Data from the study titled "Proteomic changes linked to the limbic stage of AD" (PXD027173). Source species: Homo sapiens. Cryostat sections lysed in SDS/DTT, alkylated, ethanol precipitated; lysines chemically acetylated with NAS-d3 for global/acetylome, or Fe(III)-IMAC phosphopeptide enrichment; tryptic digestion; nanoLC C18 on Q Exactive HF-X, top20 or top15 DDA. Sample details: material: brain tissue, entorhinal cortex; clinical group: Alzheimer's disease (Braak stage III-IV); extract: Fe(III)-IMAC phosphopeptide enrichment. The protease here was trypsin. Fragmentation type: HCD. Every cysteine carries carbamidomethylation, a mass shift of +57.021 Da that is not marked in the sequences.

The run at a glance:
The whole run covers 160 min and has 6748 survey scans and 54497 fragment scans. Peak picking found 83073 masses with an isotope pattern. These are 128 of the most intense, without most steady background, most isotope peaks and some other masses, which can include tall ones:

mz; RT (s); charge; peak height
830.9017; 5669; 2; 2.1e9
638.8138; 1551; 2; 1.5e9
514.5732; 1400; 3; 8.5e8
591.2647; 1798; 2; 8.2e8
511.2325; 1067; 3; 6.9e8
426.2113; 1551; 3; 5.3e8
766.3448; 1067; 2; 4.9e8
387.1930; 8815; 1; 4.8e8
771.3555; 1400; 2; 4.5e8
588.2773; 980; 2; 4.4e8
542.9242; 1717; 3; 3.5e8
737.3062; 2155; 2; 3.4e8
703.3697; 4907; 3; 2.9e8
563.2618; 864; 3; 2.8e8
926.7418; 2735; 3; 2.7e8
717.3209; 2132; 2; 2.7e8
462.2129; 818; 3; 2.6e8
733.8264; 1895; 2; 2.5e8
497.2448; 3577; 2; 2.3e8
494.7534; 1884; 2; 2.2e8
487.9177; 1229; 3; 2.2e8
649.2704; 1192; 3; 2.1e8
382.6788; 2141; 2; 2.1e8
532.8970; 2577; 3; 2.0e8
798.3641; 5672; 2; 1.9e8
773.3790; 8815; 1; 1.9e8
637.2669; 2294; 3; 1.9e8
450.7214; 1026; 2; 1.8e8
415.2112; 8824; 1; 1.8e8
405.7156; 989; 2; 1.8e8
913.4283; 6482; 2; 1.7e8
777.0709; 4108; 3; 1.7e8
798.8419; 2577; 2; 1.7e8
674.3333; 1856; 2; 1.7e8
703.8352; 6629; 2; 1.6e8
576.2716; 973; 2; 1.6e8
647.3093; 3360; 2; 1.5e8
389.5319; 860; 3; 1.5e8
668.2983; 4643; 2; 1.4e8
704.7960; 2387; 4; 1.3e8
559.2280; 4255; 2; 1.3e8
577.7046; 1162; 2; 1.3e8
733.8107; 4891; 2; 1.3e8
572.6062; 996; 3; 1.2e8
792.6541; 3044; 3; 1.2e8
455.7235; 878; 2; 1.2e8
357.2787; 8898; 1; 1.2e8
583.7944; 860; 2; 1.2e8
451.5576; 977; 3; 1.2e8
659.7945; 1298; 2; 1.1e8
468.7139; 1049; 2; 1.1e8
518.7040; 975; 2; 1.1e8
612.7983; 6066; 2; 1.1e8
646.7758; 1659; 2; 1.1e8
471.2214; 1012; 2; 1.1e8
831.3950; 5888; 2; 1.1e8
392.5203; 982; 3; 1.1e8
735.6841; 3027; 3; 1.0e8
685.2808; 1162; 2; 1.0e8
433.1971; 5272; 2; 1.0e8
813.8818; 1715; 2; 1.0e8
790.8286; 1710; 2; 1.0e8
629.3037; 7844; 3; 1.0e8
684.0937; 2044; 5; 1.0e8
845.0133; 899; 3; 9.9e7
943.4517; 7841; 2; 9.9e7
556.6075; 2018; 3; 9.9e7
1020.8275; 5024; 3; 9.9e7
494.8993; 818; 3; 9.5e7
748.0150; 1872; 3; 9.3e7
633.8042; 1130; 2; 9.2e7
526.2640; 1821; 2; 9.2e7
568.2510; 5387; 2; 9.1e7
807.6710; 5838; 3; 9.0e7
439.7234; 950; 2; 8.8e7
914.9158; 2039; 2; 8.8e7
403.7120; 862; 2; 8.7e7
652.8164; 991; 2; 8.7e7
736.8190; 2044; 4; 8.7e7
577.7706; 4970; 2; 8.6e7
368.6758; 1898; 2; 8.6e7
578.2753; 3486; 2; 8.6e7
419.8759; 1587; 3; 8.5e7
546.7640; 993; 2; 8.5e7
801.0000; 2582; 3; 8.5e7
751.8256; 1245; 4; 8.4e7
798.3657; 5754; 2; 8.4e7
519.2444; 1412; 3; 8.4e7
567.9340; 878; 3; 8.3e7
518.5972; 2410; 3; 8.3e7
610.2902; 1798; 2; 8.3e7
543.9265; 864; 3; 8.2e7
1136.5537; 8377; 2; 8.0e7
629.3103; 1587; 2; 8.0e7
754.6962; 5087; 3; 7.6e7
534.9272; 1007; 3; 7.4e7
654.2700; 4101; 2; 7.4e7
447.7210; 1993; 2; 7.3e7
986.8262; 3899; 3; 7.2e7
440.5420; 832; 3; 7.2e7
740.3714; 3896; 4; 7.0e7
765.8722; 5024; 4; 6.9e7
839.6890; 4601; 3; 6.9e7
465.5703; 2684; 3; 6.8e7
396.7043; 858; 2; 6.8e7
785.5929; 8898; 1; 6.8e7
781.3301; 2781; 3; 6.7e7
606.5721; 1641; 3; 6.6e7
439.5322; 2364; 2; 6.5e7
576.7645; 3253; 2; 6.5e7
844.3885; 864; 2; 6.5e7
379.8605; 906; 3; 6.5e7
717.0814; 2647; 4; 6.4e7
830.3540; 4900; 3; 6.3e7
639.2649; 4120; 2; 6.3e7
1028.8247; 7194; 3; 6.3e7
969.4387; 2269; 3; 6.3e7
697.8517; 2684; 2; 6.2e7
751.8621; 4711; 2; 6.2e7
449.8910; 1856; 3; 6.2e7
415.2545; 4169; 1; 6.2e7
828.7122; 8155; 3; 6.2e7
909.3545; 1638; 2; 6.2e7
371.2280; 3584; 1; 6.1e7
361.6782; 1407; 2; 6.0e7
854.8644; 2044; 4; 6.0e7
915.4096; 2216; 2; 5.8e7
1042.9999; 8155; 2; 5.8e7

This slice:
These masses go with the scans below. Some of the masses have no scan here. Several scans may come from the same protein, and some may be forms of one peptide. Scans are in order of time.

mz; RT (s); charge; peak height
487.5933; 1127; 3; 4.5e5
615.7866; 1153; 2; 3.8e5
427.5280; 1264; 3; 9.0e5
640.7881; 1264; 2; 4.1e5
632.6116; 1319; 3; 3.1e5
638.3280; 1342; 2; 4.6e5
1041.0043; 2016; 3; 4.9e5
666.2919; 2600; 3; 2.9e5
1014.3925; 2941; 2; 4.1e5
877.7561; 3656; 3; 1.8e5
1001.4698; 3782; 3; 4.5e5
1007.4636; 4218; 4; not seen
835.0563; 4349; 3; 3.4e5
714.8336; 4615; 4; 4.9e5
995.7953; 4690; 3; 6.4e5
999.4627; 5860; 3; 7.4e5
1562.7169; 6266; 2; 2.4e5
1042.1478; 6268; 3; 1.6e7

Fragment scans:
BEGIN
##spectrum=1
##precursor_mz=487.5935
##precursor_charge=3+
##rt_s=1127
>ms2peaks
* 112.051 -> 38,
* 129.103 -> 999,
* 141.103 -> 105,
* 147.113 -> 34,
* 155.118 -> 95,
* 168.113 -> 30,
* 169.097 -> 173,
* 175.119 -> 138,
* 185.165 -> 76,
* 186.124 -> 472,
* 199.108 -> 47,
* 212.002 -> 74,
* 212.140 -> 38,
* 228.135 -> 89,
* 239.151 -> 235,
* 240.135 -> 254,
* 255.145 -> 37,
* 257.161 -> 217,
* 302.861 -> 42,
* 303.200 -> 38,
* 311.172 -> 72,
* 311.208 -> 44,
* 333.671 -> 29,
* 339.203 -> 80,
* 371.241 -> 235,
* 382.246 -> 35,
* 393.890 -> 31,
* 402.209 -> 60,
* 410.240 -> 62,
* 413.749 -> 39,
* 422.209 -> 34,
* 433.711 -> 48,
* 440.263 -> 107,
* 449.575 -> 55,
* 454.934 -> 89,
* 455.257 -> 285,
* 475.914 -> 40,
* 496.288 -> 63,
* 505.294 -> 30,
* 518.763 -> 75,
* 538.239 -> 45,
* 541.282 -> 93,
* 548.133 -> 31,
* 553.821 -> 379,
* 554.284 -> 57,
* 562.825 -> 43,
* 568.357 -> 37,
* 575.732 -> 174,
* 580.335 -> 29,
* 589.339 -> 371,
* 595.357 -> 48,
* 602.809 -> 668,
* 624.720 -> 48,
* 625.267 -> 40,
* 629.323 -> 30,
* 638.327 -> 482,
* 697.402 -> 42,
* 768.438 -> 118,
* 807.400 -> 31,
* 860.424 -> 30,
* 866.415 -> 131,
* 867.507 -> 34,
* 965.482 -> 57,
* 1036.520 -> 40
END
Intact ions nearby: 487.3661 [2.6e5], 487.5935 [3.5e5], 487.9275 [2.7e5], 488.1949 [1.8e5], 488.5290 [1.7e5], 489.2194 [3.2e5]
Candidate peptides:
* GKAPAAVAEKS[+79.9663]PVR, 0.99
Protein: Isoform 2 of 1-phosphatidylinositol 4,5-bisphosphate phosphodiesterase eta-2 (PLCH2, O75038-2) (or a close relative)
Interpreted peaks: b2-H2O (168.11), b2-NH3 (169.10), y1 (175.12), b2 (186.12), b3-H2O (239.15), b3-NH3 (240.14), b3 (257.16), int(APAA) (311.17), y5 2+ (333.67), int(PAAV) (339.20), y3 (371.24), y11 3+ (402.21), int(PAAVA) (410.24), y7 2+ (433.71), y4-H3PO4 (440.26), prec-H3PO4 3+ (454.93), b6 (496.29), y10-H3PO4 2+ (505.29), y9 2+ (518.76), y4 (538.24), y11-H3PO4 2+ (553.82), y10 2+ (554.28), y5-H3PO4 (568.36), y12-H3PO4 2+ (589.34), b7 (595.36), y11 2+ (602.81), y12-H2O 2+ (629.32), y12 2+ (638.33), y6-H3PO4 (697.40), y7-H3PO4 (768.44), y7 (866.42), y8-H3PO4 (867.51), y8 (965.48), y9 (1036.52)

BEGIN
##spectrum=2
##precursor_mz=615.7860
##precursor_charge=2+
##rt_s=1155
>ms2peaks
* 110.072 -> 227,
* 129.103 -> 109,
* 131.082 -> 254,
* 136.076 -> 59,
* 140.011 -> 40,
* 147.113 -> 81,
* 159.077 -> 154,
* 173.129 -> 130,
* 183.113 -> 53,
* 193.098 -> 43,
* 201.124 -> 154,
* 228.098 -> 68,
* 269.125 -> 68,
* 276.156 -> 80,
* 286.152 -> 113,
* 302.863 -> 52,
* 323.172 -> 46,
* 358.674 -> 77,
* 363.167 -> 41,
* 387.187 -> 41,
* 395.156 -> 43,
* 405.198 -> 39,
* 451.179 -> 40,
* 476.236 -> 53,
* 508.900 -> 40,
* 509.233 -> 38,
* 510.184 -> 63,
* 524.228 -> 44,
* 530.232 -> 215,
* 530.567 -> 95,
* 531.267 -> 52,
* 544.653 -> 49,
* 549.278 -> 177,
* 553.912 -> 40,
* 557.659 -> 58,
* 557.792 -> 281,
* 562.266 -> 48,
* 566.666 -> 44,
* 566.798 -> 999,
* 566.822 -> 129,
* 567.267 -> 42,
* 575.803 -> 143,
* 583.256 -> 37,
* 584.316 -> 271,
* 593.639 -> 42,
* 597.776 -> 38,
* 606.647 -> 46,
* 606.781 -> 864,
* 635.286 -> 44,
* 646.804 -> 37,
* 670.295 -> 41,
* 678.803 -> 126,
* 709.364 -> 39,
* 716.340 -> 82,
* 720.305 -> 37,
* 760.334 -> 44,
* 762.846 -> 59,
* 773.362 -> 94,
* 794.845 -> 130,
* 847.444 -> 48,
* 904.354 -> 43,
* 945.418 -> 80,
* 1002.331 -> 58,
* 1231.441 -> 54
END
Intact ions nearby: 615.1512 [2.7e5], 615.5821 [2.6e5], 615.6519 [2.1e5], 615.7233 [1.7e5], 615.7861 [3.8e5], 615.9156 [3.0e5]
Candidate peptides:
* ERPPS[+79.9663]PGPASR, 0.60
* anything else, 0.40
Protein: Isoform 2 of 1-phosphatidylinositol 4,5-bisphosphate phosphodiesterase eta-2 (PLCH2, O75038-2) (or a close relative), if the peptide is right
Interpreted peaks: b2-NH3 (269.13), b2 (286.15), int(PGPA) (323.17), b5-H3PO4 (549.28), prec-H3PO4 2+ (566.80), y6 (584.32), prec-H2O 2+ (606.78), y9-H3PO4 (847.44), y9 (945.42)

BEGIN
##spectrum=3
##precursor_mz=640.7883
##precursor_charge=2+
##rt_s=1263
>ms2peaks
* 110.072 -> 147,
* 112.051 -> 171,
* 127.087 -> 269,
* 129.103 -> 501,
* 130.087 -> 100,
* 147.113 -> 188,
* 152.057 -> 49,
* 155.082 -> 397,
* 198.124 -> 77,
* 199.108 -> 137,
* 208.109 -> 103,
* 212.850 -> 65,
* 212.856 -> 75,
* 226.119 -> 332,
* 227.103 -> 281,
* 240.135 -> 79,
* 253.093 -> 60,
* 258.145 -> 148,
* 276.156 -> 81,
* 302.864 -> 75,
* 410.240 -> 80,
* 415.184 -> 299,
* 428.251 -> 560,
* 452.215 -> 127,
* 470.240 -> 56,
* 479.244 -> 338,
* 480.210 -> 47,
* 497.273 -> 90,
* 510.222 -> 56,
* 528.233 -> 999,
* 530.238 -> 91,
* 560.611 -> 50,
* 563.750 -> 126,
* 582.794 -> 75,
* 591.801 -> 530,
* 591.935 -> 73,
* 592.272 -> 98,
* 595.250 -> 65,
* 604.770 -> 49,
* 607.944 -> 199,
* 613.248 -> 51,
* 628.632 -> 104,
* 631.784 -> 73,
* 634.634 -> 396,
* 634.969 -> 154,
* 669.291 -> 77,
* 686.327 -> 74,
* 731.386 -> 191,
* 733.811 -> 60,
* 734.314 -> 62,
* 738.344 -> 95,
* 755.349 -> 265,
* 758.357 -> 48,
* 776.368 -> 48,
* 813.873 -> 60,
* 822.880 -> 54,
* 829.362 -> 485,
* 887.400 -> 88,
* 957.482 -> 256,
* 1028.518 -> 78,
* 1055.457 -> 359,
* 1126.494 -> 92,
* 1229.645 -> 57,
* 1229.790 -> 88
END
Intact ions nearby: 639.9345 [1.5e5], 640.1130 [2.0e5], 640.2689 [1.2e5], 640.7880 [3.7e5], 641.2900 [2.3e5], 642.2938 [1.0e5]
Candidate peptides:
* GPAPEPHS[+79.9663]PPSK, 0.99
Protein: Proline-rich transmembrane protein 2 (PRRT2, Q7Z6L0)
Interpreted peaks: Imm-H (110.07), a2 (127.09), y1-H2O (129.10), y1-NH3 (130.09), y1 (147.11), b2 (155.08), a3 (198.12), int(PE-CO) (199.11), b3-H2O (208.11), b3 (226.12), int(PE) (227.10), y4-H2O (410.24), y7 2+ (415.18), y4 (428.25), b5 (452.22), y9-H3PO4 2+ (479.24), y5-H3PO4 (497.27), y9 2+ (528.23), y10 2+ (563.75), prec-H3PO4 2+ (591.80), y5 (595.25), prec-H2O 2+ (631.78), b7 (686.33), y7-H3PO4 (731.39), b8-H3PO4 (755.35), y7 (829.36), y9-H3PO4 (957.48), y10-H3PO4 (1028.52), y9 (1055.46), y10 (1126.49)

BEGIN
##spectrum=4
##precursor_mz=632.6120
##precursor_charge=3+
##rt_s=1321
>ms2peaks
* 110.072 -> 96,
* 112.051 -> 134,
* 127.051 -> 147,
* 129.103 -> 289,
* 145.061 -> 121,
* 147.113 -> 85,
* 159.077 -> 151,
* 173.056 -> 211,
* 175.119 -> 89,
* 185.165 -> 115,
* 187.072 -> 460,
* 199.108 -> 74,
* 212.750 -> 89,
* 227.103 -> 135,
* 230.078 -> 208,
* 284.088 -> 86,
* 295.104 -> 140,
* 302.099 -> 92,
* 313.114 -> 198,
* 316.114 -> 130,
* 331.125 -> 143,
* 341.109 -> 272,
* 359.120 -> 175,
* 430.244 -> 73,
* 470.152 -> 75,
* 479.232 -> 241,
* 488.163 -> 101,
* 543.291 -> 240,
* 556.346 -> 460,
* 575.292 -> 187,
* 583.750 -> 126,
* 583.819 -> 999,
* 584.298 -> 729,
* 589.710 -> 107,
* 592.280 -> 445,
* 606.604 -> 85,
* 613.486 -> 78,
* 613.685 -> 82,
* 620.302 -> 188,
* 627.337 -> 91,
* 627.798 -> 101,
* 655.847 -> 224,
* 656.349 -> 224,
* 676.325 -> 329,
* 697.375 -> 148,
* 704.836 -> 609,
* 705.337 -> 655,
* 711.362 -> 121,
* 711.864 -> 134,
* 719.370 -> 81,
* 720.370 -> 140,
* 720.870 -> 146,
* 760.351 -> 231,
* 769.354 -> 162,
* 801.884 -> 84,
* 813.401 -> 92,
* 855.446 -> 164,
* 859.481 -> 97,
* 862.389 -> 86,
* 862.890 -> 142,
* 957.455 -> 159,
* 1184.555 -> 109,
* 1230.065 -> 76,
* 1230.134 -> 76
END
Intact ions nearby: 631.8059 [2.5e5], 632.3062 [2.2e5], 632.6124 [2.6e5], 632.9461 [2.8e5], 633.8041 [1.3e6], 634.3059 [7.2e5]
Candidate peptides:
* GDGEEGPAPEPHS[+79.9663]PPSKK, 0.99
Protein: Proline-rich transmembrane protein 2 (PRRT2, Q7Z6L0)
Interpreted peaks: Imm-H (110.07), y1-H2O (129.10), a2 (145.06), y1 (147.11), int(GE-CO) (159.08), b2 (173.06), int(GE) (187.07), int(PE-CO) (199.11), int(PE) (227.10), b3 (230.08), int(DGE-H2O) (284.09), int(DGE) (302.10), int(GEE) (316.11), a4 (331.13), b4-H2O (341.11), b4 (359.12), y8-H3PO4 2+ (430.24), b5-H2O (470.15), y8 2+ (479.23), b5 (488.16), y10-H3PO4 2+ (543.29), y5 (556.35), y10 2+ (592.28), y12-H3PO4 2+ (627.34), y11 2+ (627.80), y13-H3PO4 2+ (655.85), y13-H3PO4 2+ M+1 (656.35), y12 2+ (676.33), y13 2+ (704.84), y6-H2O (705.34), y14-H3PO4 2+ (720.37), y14-H3PO4 2+ M+1 (720.87), y14-H2O 2+ (760.35), y14 2+ (769.35), y16-H3PO4 2+ (813.40), y8-H3PO4 (859.48), y16 2+ (862.39), y16 2+ M+1 (862.89), y8 (957.46)

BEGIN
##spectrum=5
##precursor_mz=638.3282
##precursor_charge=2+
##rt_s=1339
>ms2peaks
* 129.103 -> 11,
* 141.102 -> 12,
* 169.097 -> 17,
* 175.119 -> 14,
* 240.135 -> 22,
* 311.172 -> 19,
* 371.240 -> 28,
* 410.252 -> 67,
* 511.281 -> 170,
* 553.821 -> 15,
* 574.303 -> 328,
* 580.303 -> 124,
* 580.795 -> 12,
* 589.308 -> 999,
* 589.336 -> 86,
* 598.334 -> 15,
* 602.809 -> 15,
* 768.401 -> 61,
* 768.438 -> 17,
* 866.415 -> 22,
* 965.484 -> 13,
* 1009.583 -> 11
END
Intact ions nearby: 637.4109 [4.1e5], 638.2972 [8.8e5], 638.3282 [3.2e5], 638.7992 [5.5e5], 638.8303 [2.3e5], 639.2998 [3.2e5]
Relative to scan 1, this peptide measures about 185.12 Da lighter. Shared peaks include that scan's y1, y3, y7, y8 and y11 2+. Moved by the same mass: that scan's b6 to 311.17 (b4 here).
Candidate peptides:
* APAAVAEKS[+79.9663]PVR, 0.90
Protein: Isoform 2 of 1-phosphatidylinositol 4,5-bisphosphate phosphodiesterase eta-2 (PLCH2, O75038-2) (or a close relative)
Interpreted peaks: a2 (141.10), b2 (169.10), y1 (175.12), b3 (240.14), b4 (311.17), y3 (371.24), y11-H3PO4 2+ (553.82), prec-H3PO4 2+ (589.34), y11 2+ (602.81), y7-H3PO4 (768.44), y7 (866.42), y8 (965.48), y10-H3PO4 (1009.58)

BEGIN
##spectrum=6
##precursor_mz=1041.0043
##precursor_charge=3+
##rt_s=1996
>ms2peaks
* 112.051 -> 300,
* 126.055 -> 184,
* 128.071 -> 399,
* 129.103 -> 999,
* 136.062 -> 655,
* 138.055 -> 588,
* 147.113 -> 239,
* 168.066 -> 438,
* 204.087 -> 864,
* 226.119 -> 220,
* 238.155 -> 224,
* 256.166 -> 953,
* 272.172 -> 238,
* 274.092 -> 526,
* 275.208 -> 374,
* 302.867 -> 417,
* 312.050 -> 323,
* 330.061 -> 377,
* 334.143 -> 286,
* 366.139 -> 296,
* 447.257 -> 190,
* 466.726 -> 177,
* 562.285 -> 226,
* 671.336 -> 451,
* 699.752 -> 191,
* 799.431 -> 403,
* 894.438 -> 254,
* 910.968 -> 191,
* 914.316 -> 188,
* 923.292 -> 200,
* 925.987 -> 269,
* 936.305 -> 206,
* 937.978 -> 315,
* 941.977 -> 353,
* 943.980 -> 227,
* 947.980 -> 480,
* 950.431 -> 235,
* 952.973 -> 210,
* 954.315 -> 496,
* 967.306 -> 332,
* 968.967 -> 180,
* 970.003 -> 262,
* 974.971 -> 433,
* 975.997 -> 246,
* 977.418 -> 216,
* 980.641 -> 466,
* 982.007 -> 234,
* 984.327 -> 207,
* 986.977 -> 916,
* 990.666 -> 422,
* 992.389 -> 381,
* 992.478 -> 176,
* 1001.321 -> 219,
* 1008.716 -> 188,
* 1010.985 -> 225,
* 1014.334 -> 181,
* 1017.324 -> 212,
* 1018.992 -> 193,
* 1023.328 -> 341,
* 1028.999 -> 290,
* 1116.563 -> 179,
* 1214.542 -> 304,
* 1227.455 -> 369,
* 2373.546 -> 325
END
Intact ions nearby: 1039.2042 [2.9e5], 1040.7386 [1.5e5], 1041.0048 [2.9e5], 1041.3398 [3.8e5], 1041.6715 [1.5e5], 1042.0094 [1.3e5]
Candidate peptides: unidentified

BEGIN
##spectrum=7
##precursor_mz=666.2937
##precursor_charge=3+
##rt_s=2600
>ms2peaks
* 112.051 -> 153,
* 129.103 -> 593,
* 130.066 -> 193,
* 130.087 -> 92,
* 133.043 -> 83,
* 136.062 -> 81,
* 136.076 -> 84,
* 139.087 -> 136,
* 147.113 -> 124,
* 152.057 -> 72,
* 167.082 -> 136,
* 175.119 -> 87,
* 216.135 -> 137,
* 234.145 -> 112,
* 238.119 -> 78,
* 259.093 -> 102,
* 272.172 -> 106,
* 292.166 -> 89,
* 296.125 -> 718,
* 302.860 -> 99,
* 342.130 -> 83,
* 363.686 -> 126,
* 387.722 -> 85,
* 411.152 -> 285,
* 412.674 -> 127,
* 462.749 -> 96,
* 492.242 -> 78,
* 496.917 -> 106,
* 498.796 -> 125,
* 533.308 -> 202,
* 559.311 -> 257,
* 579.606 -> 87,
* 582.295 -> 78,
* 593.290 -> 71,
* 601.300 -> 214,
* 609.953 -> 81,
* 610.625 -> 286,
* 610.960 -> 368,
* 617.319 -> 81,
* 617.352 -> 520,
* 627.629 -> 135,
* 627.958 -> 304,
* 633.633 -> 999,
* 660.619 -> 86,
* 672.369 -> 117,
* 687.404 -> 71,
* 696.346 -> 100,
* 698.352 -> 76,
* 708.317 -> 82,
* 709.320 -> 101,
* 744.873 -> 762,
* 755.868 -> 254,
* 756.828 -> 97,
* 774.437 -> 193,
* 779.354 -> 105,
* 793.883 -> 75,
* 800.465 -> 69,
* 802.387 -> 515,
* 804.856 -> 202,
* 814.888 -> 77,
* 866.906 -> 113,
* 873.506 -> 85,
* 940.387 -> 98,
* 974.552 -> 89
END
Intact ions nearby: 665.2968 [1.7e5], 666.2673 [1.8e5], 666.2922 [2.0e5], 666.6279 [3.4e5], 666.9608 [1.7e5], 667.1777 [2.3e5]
Candidate peptides:
* S[+79.9663]PEDPCQETVSKPEVSK, 0.99
Protein: Proline-rich transmembrane protein 2 (PRRT2, Q7Z6L0)
Interpreted peaks: y1-H2O (129.10), y1-NH3 (130.09), Imm-C(cam) (133.04), y1 (147.11), b2-H3PO4 (167.08), y2-H2O (216.14), y2 (234.15), b3-H3PO4 (296.13), int(PED) (342.13), y7 2+ (387.72), b4-H3PO4 (411.15), y5 (559.31), y16 3+ (610.63), y16 3+ M+1 (610.96), prec-H3PO4 3+ (633.63), prec-NH3 3+ (660.62), y6 (687.40), y12 2+ (696.35), y13 2+ (744.87), y7 (774.44), y14 2+ (802.39), y15 2+ (866.91), y8 (873.51), y9 (974.55)

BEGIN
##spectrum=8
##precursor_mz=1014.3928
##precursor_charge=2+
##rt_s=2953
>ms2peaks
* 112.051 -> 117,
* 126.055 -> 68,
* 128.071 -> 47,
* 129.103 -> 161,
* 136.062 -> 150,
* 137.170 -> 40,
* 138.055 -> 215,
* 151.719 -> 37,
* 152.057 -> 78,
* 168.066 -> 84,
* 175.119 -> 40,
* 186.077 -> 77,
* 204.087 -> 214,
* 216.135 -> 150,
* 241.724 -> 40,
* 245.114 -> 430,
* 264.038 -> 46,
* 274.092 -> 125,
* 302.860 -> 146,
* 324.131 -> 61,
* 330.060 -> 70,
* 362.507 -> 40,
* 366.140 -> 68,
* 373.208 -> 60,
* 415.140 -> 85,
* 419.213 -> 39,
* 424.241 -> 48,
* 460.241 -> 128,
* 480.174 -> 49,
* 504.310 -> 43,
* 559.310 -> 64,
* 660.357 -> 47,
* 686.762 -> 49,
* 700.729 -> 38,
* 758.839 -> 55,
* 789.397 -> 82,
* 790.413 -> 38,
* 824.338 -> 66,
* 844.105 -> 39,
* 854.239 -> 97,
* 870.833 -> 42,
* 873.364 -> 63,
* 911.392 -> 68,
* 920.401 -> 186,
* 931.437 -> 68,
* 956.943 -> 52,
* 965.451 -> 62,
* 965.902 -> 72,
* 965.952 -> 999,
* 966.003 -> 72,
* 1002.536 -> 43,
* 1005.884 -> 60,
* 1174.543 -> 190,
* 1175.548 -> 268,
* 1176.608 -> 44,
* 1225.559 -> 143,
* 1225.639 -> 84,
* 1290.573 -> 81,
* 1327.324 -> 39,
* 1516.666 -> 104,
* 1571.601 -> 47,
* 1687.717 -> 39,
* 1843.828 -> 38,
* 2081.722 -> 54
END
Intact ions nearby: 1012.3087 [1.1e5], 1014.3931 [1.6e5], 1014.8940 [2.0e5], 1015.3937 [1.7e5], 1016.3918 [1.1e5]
Candidate peptides:
* ANCS[+79.9663]PEDPCQETVSKPE, 0.99
Protein: Proline-rich transmembrane protein 2 (PRRT2, Q7Z6L0)
Interpreted peaks: y2 (245.11), y3 (373.21), b4-H3PO4 (415.14), y4 (460.24), y5 (559.31), y6 (660.36), y7 (789.40), b7 (854.24), prec-NH3 2+ (1005.88), y10 (1174.54), y10 M+1 (1175.55)

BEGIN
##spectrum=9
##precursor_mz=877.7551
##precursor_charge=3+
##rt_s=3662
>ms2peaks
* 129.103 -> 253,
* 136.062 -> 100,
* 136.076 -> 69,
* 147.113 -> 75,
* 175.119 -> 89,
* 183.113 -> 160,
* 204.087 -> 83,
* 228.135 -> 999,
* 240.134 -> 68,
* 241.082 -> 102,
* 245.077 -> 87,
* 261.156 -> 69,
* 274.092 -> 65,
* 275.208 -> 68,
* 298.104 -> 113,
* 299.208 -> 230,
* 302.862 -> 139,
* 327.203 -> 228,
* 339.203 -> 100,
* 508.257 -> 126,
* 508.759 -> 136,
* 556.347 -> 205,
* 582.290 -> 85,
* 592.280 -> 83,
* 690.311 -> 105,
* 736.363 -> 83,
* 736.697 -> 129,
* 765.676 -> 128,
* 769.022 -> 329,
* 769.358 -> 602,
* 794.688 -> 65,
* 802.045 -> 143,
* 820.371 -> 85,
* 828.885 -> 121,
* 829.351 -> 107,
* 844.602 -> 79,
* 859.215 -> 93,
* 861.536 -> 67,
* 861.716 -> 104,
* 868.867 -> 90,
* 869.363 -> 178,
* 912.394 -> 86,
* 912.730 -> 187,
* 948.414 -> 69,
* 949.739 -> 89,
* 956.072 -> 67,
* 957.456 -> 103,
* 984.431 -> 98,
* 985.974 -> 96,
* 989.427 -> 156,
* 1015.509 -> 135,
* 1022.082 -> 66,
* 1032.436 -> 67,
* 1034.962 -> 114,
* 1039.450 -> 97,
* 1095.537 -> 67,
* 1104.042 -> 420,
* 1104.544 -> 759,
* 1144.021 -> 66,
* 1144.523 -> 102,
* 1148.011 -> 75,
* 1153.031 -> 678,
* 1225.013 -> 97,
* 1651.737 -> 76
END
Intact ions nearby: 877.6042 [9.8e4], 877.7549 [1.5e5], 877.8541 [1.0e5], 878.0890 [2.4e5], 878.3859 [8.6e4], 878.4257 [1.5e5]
Compared with scan 4, this peptide measures about 735.43 Da heavier. Shared peaks include scan 4's y1, y5, y8, y10 2+ and y14 2+.
Candidate peptides:
* GAVVPLQAGDGEEGPAPEPHS[+79.9663]PPSKK, 0.90
Protein: Proline-rich transmembrane protein 2 (PRRT2, Q7Z6L0)
Interpreted peaks: y1-H2O (129.10), y1 (147.11), b3 (228.14), y2 (275.21), a4 (299.21), b4 (327.20), int(PLQ) (339.20), y5 (556.35), int(PLQAGD) (582.29), y10 2+ (592.28), y14 2+ (769.36), y23 3+ (802.05), y18 2+ (948.41), y8 (957.46), y20-NH3 2+ (1039.45), y22-H3PO4 2+ (1104.04), y22-H3PO4 2+ M+1 (1104.54), y22-H2O 2+ (1144.02), y22-NH3 2+ (1144.52), y22 2+ (1153.03)

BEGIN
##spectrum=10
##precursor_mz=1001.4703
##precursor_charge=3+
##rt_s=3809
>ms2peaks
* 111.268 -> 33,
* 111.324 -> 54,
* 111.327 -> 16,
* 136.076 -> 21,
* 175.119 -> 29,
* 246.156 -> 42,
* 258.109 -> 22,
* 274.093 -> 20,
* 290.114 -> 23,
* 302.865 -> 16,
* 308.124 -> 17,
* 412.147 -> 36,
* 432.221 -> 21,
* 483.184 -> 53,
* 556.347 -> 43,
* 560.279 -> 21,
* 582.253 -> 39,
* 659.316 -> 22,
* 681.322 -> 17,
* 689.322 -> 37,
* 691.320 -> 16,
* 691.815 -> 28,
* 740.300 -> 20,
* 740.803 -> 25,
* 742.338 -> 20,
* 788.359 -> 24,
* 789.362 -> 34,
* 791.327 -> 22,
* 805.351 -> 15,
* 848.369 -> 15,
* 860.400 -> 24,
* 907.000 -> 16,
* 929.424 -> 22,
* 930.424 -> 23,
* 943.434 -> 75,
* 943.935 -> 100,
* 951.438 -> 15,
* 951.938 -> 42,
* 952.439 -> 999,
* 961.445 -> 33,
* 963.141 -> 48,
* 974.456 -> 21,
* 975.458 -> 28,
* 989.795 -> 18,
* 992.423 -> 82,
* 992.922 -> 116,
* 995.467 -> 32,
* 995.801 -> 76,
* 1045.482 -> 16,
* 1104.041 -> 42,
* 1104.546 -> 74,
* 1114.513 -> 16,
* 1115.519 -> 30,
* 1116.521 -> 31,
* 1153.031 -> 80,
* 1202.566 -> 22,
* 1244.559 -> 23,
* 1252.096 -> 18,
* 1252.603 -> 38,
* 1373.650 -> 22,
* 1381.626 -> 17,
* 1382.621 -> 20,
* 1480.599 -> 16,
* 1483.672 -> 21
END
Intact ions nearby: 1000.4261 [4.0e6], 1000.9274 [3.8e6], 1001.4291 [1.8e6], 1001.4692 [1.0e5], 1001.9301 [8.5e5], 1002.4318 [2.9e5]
Candidate peptides:
* QENGAVVPLQAGDGEEGPAPEPHS[+79.9663]PPSKK, 0.60
* anything else, 0.40
Protein: Proline-rich transmembrane protein 2 (PRRT2, Q7Z6L0), if the peptide is right
Interpreted peaks: b2 (258.11), b4-NH3 (412.15), b5-NH3 (483.18), y5 (556.35), b6-NH3 (582.25), b7-NH3 (681.32), y7 (860.40), prec-H2O 3+ (995.47), prec-NH3 3+ (995.80), y22-H3PO4 2+ (1104.04), y22-H3PO4 2+ M+1 (1104.55), y22 2+ (1153.03), y23 2+ (1202.57), y24 2+ (1252.10), y24 2+ M+1 (1252.60)

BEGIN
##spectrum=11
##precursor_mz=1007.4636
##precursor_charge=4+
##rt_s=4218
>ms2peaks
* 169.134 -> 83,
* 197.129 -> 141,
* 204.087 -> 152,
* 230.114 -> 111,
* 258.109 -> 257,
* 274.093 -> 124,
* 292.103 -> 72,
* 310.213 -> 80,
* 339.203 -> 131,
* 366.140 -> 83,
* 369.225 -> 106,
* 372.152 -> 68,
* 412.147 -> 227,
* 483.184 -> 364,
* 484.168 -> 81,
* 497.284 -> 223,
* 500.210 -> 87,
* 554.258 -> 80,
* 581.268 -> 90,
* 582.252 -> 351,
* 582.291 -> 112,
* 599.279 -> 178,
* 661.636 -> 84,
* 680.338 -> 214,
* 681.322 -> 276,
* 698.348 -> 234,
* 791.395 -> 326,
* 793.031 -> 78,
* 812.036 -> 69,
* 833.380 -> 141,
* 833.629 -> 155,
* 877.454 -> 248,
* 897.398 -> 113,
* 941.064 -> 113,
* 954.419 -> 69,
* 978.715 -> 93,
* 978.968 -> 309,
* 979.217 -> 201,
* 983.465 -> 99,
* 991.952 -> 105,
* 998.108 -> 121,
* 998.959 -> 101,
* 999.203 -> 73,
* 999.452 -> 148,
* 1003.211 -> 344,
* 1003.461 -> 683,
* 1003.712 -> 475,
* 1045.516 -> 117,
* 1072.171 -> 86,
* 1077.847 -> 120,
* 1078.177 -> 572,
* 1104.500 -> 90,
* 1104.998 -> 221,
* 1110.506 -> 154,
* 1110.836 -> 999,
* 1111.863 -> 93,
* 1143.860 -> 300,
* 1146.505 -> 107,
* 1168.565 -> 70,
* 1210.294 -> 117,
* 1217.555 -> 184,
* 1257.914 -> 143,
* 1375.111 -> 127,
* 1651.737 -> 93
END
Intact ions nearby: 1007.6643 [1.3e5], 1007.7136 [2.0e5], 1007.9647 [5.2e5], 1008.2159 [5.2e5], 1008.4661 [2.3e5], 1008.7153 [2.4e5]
Candidate peptides:
* QENGAVVPLQAGDGEEGPAPEPHS[+79.9663]PPSKKS[+79.9663]PPANGAPPR, 0.45
* QENGAVVPLQAGDGEEGPAPEPHSPPS[+79.9663]KKS[+79.9663]PPANGAPPR, 0.05
* QENGAVVPLQAGDGEEGPAPEPHS[+79.9663]PPS[+79.9663]KKSPPANGAPPR, 0.05
* anything else, 0.45
Protein: Proline-rich transmembrane protein 2 (PRRT2, Q7Z6L0), if the peptide is right
Interpreted peaks for the first candidate: a2 (230.11), b2 (258.11), int(VPL) (310.21), int(PLQ) (339.20), y3 (369.23), b3 (372.15), b4-NH3 (412.15), b5-NH3 (483.18), y5 (497.28), b5 (500.21), b6-H2O (581.27), b6-NH3 (582.25), int(PLQAGD) (582.29), b6 (599.28), b7-H2O (680.34), b7-NH3 (681.32), b7 (698.35), prec-NH3 4+ (1003.21), prec-NH3 4+ M+1 (1003.46), prec-NH3 4+ M+2 (1003.71), y20 2+ (1104.50), y20 2+ M+1 (1105.00), y32 3+ (1110.51)

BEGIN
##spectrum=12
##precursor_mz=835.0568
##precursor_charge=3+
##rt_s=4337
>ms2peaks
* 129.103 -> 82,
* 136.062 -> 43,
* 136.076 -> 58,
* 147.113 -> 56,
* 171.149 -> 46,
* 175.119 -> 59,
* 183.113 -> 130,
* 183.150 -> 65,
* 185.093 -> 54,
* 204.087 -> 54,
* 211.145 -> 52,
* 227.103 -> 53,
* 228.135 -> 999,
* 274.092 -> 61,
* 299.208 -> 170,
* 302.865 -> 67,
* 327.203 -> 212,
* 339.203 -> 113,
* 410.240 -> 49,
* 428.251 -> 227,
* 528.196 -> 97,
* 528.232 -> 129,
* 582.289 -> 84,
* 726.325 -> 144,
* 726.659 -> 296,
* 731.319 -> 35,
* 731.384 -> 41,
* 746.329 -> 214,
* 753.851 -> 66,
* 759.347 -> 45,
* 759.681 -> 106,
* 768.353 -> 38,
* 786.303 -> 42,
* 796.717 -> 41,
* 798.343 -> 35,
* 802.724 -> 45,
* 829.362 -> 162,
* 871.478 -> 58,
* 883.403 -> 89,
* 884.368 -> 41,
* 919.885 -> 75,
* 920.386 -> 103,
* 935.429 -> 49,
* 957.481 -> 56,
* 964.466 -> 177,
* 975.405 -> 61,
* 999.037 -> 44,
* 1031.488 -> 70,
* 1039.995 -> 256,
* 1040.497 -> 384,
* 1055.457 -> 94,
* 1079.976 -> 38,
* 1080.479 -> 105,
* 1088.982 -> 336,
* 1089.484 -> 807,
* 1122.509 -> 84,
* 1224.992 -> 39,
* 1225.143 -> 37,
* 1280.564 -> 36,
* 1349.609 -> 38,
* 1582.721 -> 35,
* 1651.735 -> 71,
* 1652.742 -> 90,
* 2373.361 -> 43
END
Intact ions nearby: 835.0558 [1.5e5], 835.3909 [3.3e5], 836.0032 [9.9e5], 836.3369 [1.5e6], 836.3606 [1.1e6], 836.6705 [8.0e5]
Compared with scan 9, the neutral mass is about 128.09 Da lighter. Shared peaks include scan 9's b3, b4 and y1. Moved by the same mass, divided by the ion's charge: that scan's y5 to 428.25 (y4 here), y8 to 829.36 (y7 here), y10 2+ to 528.23 (y9 2+ here), y18 2+ to 884.37 (y17 2+ here), y22 2+ to 1088.98 (y21 2+ here).
Candidate peptides:
* GAVVPLQAGDGEEGPAPEPHS[+79.9663]PPSK, 0.90
Protein: Proline-rich transmembrane protein 2 (PRRT2, Q7Z6L0)
Interpreted peaks: y1-H2O (129.10), y1 (147.11), b3 (228.14), a4 (299.21), b4 (327.20), int(PLQ) (339.20), y4-H2O (410.24), y4 (428.25), y9 2+ (528.23), int(PLQAGD) (582.29), y7-H3PO4 (731.38), y22 3+ (759.35), y22 3+ M+1 (759.68), y15 2+ (798.34), y7 (829.36), y17 2+ (884.37), y18 2+ (919.89), y18 2+ M+1 (920.39), y9-H3PO4 (957.48), y19-NH3 2+ (975.41), y21-H3PO4 2+ (1040.00), y21-H3PO4 2+ M+1 (1040.50), y9 (1055.46), y21-H2O 2+ (1079.98), y21-NH3 2+ (1080.48), y21 2+ (1088.98), y21 2+ M+1 (1089.48), y12 (1280.56)

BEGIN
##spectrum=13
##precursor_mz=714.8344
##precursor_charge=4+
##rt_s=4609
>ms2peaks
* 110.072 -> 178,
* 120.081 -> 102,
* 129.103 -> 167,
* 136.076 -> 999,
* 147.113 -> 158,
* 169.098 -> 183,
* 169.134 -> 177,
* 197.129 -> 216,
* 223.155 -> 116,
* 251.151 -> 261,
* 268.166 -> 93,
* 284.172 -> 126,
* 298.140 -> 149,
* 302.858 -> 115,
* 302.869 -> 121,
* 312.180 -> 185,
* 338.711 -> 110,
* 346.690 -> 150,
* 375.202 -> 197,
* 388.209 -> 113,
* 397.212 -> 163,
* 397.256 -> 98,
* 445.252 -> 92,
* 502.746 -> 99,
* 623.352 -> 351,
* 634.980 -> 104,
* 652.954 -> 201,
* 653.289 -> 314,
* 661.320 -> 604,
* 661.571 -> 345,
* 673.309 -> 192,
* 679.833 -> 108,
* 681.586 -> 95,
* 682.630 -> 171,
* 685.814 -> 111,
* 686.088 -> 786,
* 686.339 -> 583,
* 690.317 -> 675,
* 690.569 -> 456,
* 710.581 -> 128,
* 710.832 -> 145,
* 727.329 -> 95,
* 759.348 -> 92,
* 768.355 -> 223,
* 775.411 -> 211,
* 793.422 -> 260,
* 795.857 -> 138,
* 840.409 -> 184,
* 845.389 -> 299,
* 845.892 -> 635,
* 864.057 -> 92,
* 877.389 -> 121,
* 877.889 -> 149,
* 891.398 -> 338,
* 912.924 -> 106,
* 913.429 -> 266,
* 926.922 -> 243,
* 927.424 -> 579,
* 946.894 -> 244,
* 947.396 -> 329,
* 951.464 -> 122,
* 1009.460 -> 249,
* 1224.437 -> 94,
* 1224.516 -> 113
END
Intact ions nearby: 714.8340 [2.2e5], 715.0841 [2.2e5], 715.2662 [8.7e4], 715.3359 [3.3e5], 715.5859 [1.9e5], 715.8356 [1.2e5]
Candidate peptides:
* VPAEGSEGLPESHSGTPGYLTS[+79.9663]PELHK, 0.95
Protein: Ectopic P granules protein 5 homolog (EPG5, Q9HCE0)
Interpreted peaks: Imm-H (110.07), y1-H2O (129.10), Imm-Y (136.08), y1 (147.11), a2 (169.13), b2 (197.13), b3 (268.17), y2 (284.17), int(PAE) (298.14), y5 2+ (312.18), y6-H3PO4 2+ (346.69), b4 (397.21), y3 (397.26), y8 2+ (502.75), y5 (623.35), y11 2+ (661.32), prec-NH3 4+ (710.58), prec-NH3 4+ M+1 (710.83), b8 (727.33), b16-H2O 2+ (759.35), b16 2+ (768.36), y7-H3PO4 (793.42), b9 (840.41), b18 2+ (845.39), y7 (891.40), b19 2+ (926.92)

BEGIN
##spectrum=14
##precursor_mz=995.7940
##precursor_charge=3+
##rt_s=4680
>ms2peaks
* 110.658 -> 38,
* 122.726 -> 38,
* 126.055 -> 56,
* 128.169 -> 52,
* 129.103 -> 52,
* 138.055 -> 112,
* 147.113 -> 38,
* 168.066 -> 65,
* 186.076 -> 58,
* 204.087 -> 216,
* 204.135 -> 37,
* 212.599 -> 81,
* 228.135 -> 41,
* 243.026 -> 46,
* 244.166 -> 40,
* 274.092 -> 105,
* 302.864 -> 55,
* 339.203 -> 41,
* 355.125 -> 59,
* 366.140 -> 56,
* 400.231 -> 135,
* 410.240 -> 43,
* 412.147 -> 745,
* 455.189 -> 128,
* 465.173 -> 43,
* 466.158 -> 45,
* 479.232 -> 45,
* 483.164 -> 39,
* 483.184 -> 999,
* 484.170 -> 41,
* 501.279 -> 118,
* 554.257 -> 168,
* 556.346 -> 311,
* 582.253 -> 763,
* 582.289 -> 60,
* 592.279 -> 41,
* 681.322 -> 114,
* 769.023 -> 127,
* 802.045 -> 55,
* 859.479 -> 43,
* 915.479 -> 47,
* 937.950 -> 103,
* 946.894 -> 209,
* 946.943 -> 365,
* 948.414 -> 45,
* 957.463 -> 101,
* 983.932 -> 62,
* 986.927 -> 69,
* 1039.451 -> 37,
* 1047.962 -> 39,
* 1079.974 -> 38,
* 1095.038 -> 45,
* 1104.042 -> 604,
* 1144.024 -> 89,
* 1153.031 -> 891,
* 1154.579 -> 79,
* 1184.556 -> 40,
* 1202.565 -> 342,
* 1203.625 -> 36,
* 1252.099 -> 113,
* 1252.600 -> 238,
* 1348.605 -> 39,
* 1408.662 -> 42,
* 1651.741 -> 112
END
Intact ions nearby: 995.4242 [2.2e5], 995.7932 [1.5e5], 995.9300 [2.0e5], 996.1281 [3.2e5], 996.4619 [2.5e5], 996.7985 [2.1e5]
Relative to scan 9, the neutral mass is about 354.12 Da heavier. Shared peaks include scan 9's y1, y5, y8, y10 2+, y18 2+ and y22 2+. Shifted by that mass: that scan's b3 to 582.25 (b6 here), b4 to 681.32 (b7 here).
Candidate peptides:
* [-17.0265]-QENGAVVPLQAGDGEEGPAPEPHS[+79.9663]PPSKK, 0.90
Protein: Proline-rich transmembrane protein 2 (PRRT2, Q7Z6L0)
Interpreted peaks: y1-H2O (129.10), y1 (147.11), int(GAV) (228.14), int(PLQ) (339.20), b3 (355.13), int(PLQA) (410.24), b4 (412.15), a5 (455.19), b5-H2O (465.17), b5-NH3 (466.16), y8 2+ (479.23), b5 (483.18), a6 (554.26), y5 (556.35), b6 (582.25), int(PLQAGD) (582.29), y10 2+ (592.28), b7 (681.32), y8-H3PO4 (859.48), y18 2+ (948.41), y8 (957.46), y19 2+ (983.93), y20-NH3 2+ (1039.45), y20 2+ (1047.96), y22-H3PO4 2+ (1104.04), y22-H2O 2+ (1144.02), y22 2+ (1153.03), y23 2+ (1202.57), y24 2+ (1252.10), y24 2+ M+1 (1252.60), y13 (1408.66)

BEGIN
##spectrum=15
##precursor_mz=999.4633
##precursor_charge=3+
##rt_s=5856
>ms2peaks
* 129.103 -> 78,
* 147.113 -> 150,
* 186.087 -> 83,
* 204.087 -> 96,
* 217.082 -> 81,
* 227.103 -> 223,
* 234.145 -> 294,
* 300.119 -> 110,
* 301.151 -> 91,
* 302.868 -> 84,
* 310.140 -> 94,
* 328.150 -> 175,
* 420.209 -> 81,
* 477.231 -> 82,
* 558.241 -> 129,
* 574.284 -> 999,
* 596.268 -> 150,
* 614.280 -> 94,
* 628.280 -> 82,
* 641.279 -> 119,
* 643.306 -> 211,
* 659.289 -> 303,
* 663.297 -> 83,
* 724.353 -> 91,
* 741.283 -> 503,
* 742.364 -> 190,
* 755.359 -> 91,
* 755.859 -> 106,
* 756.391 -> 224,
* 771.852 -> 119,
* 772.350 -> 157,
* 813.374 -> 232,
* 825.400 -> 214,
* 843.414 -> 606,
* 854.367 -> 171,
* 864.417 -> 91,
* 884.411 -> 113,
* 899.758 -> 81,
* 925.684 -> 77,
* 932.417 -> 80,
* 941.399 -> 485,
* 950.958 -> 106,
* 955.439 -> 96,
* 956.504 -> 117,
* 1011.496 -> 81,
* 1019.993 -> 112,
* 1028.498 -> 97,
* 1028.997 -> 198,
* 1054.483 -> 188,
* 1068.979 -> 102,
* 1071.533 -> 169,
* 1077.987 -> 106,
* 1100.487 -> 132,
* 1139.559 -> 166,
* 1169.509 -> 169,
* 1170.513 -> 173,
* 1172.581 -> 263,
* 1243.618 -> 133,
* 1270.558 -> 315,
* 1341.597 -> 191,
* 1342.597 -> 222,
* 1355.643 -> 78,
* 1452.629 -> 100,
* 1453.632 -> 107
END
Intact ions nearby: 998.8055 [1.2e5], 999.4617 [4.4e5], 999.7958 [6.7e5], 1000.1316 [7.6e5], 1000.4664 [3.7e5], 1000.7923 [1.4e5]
Candidate peptides:
* LAPETTETPAGASETAQATDLSLS[+79.9663]PGGESK, 0.99
Protein: Proline-rich transmembrane protein 2 (PRRT2, Q7Z6L0)
Interpreted peaks: y1-H2O (129.10), y1 (147.11), int(SE) (217.08), int(PE) (227.10), y2 (234.15), int(TAQ) (301.15), int(PET-H2O) (310.14), int(PET) (328.15), y4 (420.21), y5 (477.23), int(PETTE) (558.24), y6 (574.28), y7-H3PO4 (643.31), int(PETTET) (659.29), b7-H2O (724.35), y7 (741.28), b7 (742.36), y8-H3PO4 (756.39), b8-H2O (825.40), b8 (843.41), y8 (854.37), y9 (941.40), y10-H3PO4 (956.50), b10 (1011.50), y22-H3PO4 2+ (1028.50), y22-H3PO4 2+ M+1 (1029.00), y10 (1054.48), y22-NH3 2+ (1068.98), y11-H3PO4 (1071.53), b12 (1139.56), y11 (1169.51), y11 M+1 (1170.51), y12-H3PO4 (1172.58), y13-H3PO4 (1243.62), y12 (1270.56), y13 (1341.60), y13 M+1 (1342.60), b14 (1355.64), y14-NH3 (1452.63), y14-NH3 M+1 (1453.63)

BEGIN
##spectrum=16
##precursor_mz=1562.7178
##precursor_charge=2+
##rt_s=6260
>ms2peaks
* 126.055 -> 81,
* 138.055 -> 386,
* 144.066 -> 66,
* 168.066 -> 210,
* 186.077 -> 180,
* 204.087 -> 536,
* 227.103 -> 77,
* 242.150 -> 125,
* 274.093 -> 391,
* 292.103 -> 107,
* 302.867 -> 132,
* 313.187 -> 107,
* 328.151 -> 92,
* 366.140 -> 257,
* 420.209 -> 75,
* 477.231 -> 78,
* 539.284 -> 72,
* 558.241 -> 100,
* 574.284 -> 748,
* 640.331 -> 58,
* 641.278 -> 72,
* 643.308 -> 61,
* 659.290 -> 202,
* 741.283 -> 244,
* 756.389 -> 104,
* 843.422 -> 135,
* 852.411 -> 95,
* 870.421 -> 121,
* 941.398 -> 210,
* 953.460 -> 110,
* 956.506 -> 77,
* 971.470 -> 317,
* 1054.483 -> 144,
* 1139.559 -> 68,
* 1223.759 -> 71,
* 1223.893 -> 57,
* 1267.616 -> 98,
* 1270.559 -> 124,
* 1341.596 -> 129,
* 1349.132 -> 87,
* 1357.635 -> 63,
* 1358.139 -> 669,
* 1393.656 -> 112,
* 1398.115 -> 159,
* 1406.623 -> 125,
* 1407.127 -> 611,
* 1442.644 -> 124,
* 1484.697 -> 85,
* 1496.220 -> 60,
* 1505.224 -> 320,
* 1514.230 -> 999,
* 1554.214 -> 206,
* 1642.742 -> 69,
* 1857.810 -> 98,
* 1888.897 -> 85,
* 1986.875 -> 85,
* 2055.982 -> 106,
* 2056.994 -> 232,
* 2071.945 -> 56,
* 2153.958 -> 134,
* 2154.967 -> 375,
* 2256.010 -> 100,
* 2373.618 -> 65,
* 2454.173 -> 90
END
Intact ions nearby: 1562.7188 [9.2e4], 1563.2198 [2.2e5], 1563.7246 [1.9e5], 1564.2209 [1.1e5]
Relative to scan 15, this peptide measures about 128.05 Da heavier. The peaks in common include that scan's y4, y5, y6, y7, y9, y10, y12 and y13. Shifted by that mass: that scan's b7 to 870.42 (b9 here), b8 to 971.47 (b10 here), b10 to 1139.56 (b12 here), b12 to 1267.62 (b14 here).
Candidate peptides:
* AGLAPETTETPAGASETAQATDLSLS[+79.9663]PGGESK, 0.99
Protein: Proline-rich transmembrane protein 2 (PRRT2, Q7Z6L0)
Interpreted peaks: b3 (242.15), b4 (313.19), int(PET) (328.15), y4 (420.21), y5 (477.23), b6 (539.28), int(PETTE) (558.24), y6 (574.28), b7 (640.33), y7-H3PO4 (643.31), int(PETTET) (659.29), y7 (741.28), y8-H3PO4 (756.39), y9-H3PO4 (843.42), b9-H2O (852.41), b9 (870.42), y9 (941.40), b10-H2O (953.46), y10-H3PO4 (956.51), b10 (971.47), y10 (1054.48), b12 (1139.56), b14 (1267.62), y12 (1270.56), y13 (1341.60), y28-H3PO4 2+ (1357.64), y28-NH3 2+ (1398.12), y28 2+ (1406.62), prec-NH3 2+ (1554.21), y18 (1857.81), y22-H3PO4 (2055.98), y22-H3PO4 M+1 (2056.99), y22 (2153.96)

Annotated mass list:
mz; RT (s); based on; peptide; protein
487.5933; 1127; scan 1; GKAPAAVAEKS[+79.9663]PVR; PLCH2 (or a close relative)
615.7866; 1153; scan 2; ERPPS[+79.9663]PGPASR (uncertain); PLCH2 (or a close relative), if the peptide is right
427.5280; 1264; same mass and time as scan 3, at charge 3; GPAPEPHS[+79.9663]PPSK; PRRT2
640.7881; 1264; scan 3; GPAPEPHS[+79.9663]PPSK; PRRT2
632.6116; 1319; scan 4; GDGEEGPAPEPHS[+79.9663]PPSKK; PRRT2
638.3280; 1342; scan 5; APAAVAEKS[+79.9663]PVR; PLCH2 (or a close relative)
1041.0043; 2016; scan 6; not assigned; -
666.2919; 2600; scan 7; S[+79.9663]PEDPCQETVSKPEVSK; PRRT2
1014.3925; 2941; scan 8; ANCS[+79.9663]PEDPCQETVSKPE; PRRT2
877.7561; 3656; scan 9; GAVVPLQAGDGEEGPAPEPHS[+79.9663]PPSKK; PRRT2
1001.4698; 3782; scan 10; QENGAVVPLQAGDGEEGPAPEPHS[+79.9663]PPSKK (uncertain); PRRT2, if the peptide is right
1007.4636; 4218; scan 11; QENGAVVPLQAGDGEEGPAPEPHS[+79.9663]PPSKKS[+79.9663]PPANGAPPR (only a guess); PRRT2, if the peptide is right
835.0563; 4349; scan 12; GAVVPLQAGDGEEGPAPEPHS[+79.9663]PPSK; PRRT2
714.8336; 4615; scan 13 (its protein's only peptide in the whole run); VPAEGSEGLPESHSGTPGYLTS[+79.9663]PELHK; EPG5 (rests on one peptide)
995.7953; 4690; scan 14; [-17.0265]-QENGAVVPLQAGDGEEGPAPEPHS[+79.9663]PPSKK; PRRT2
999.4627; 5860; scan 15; LAPETTETPAGASETAQATDLSLS[+79.9663]PGGESK; PRRT2
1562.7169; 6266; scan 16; AGLAPETTETPAGASETAQATDLSLS[+79.9663]PGGESK; PRRT2
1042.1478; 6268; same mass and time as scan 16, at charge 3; AGLAPETTETPAGASETAQATDLSLS[+79.9663]PGGESK; PRRT2

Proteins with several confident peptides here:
- Scans 1 and 5: 2 peptides of Isoform 2 of 1-phosphatidylinositol 4,5-bisphosphate phosphodiesterase eta-2 (PLCH2, O75038-2). These scans cover residues 960-973 of its 1129 residues. Each could also come from a close relative. Scan 2 may belong here too.
- Scans 3, 4, 7, 8, 9, 12, 14, 15 and 16: 9 peptides of Proline-rich transmembrane protein 2 (PRRT2, Q7Z6L0). These scans cover residues 65-116 and 179-207 of its 340 residues. Scans 10 and 11 may belong here too.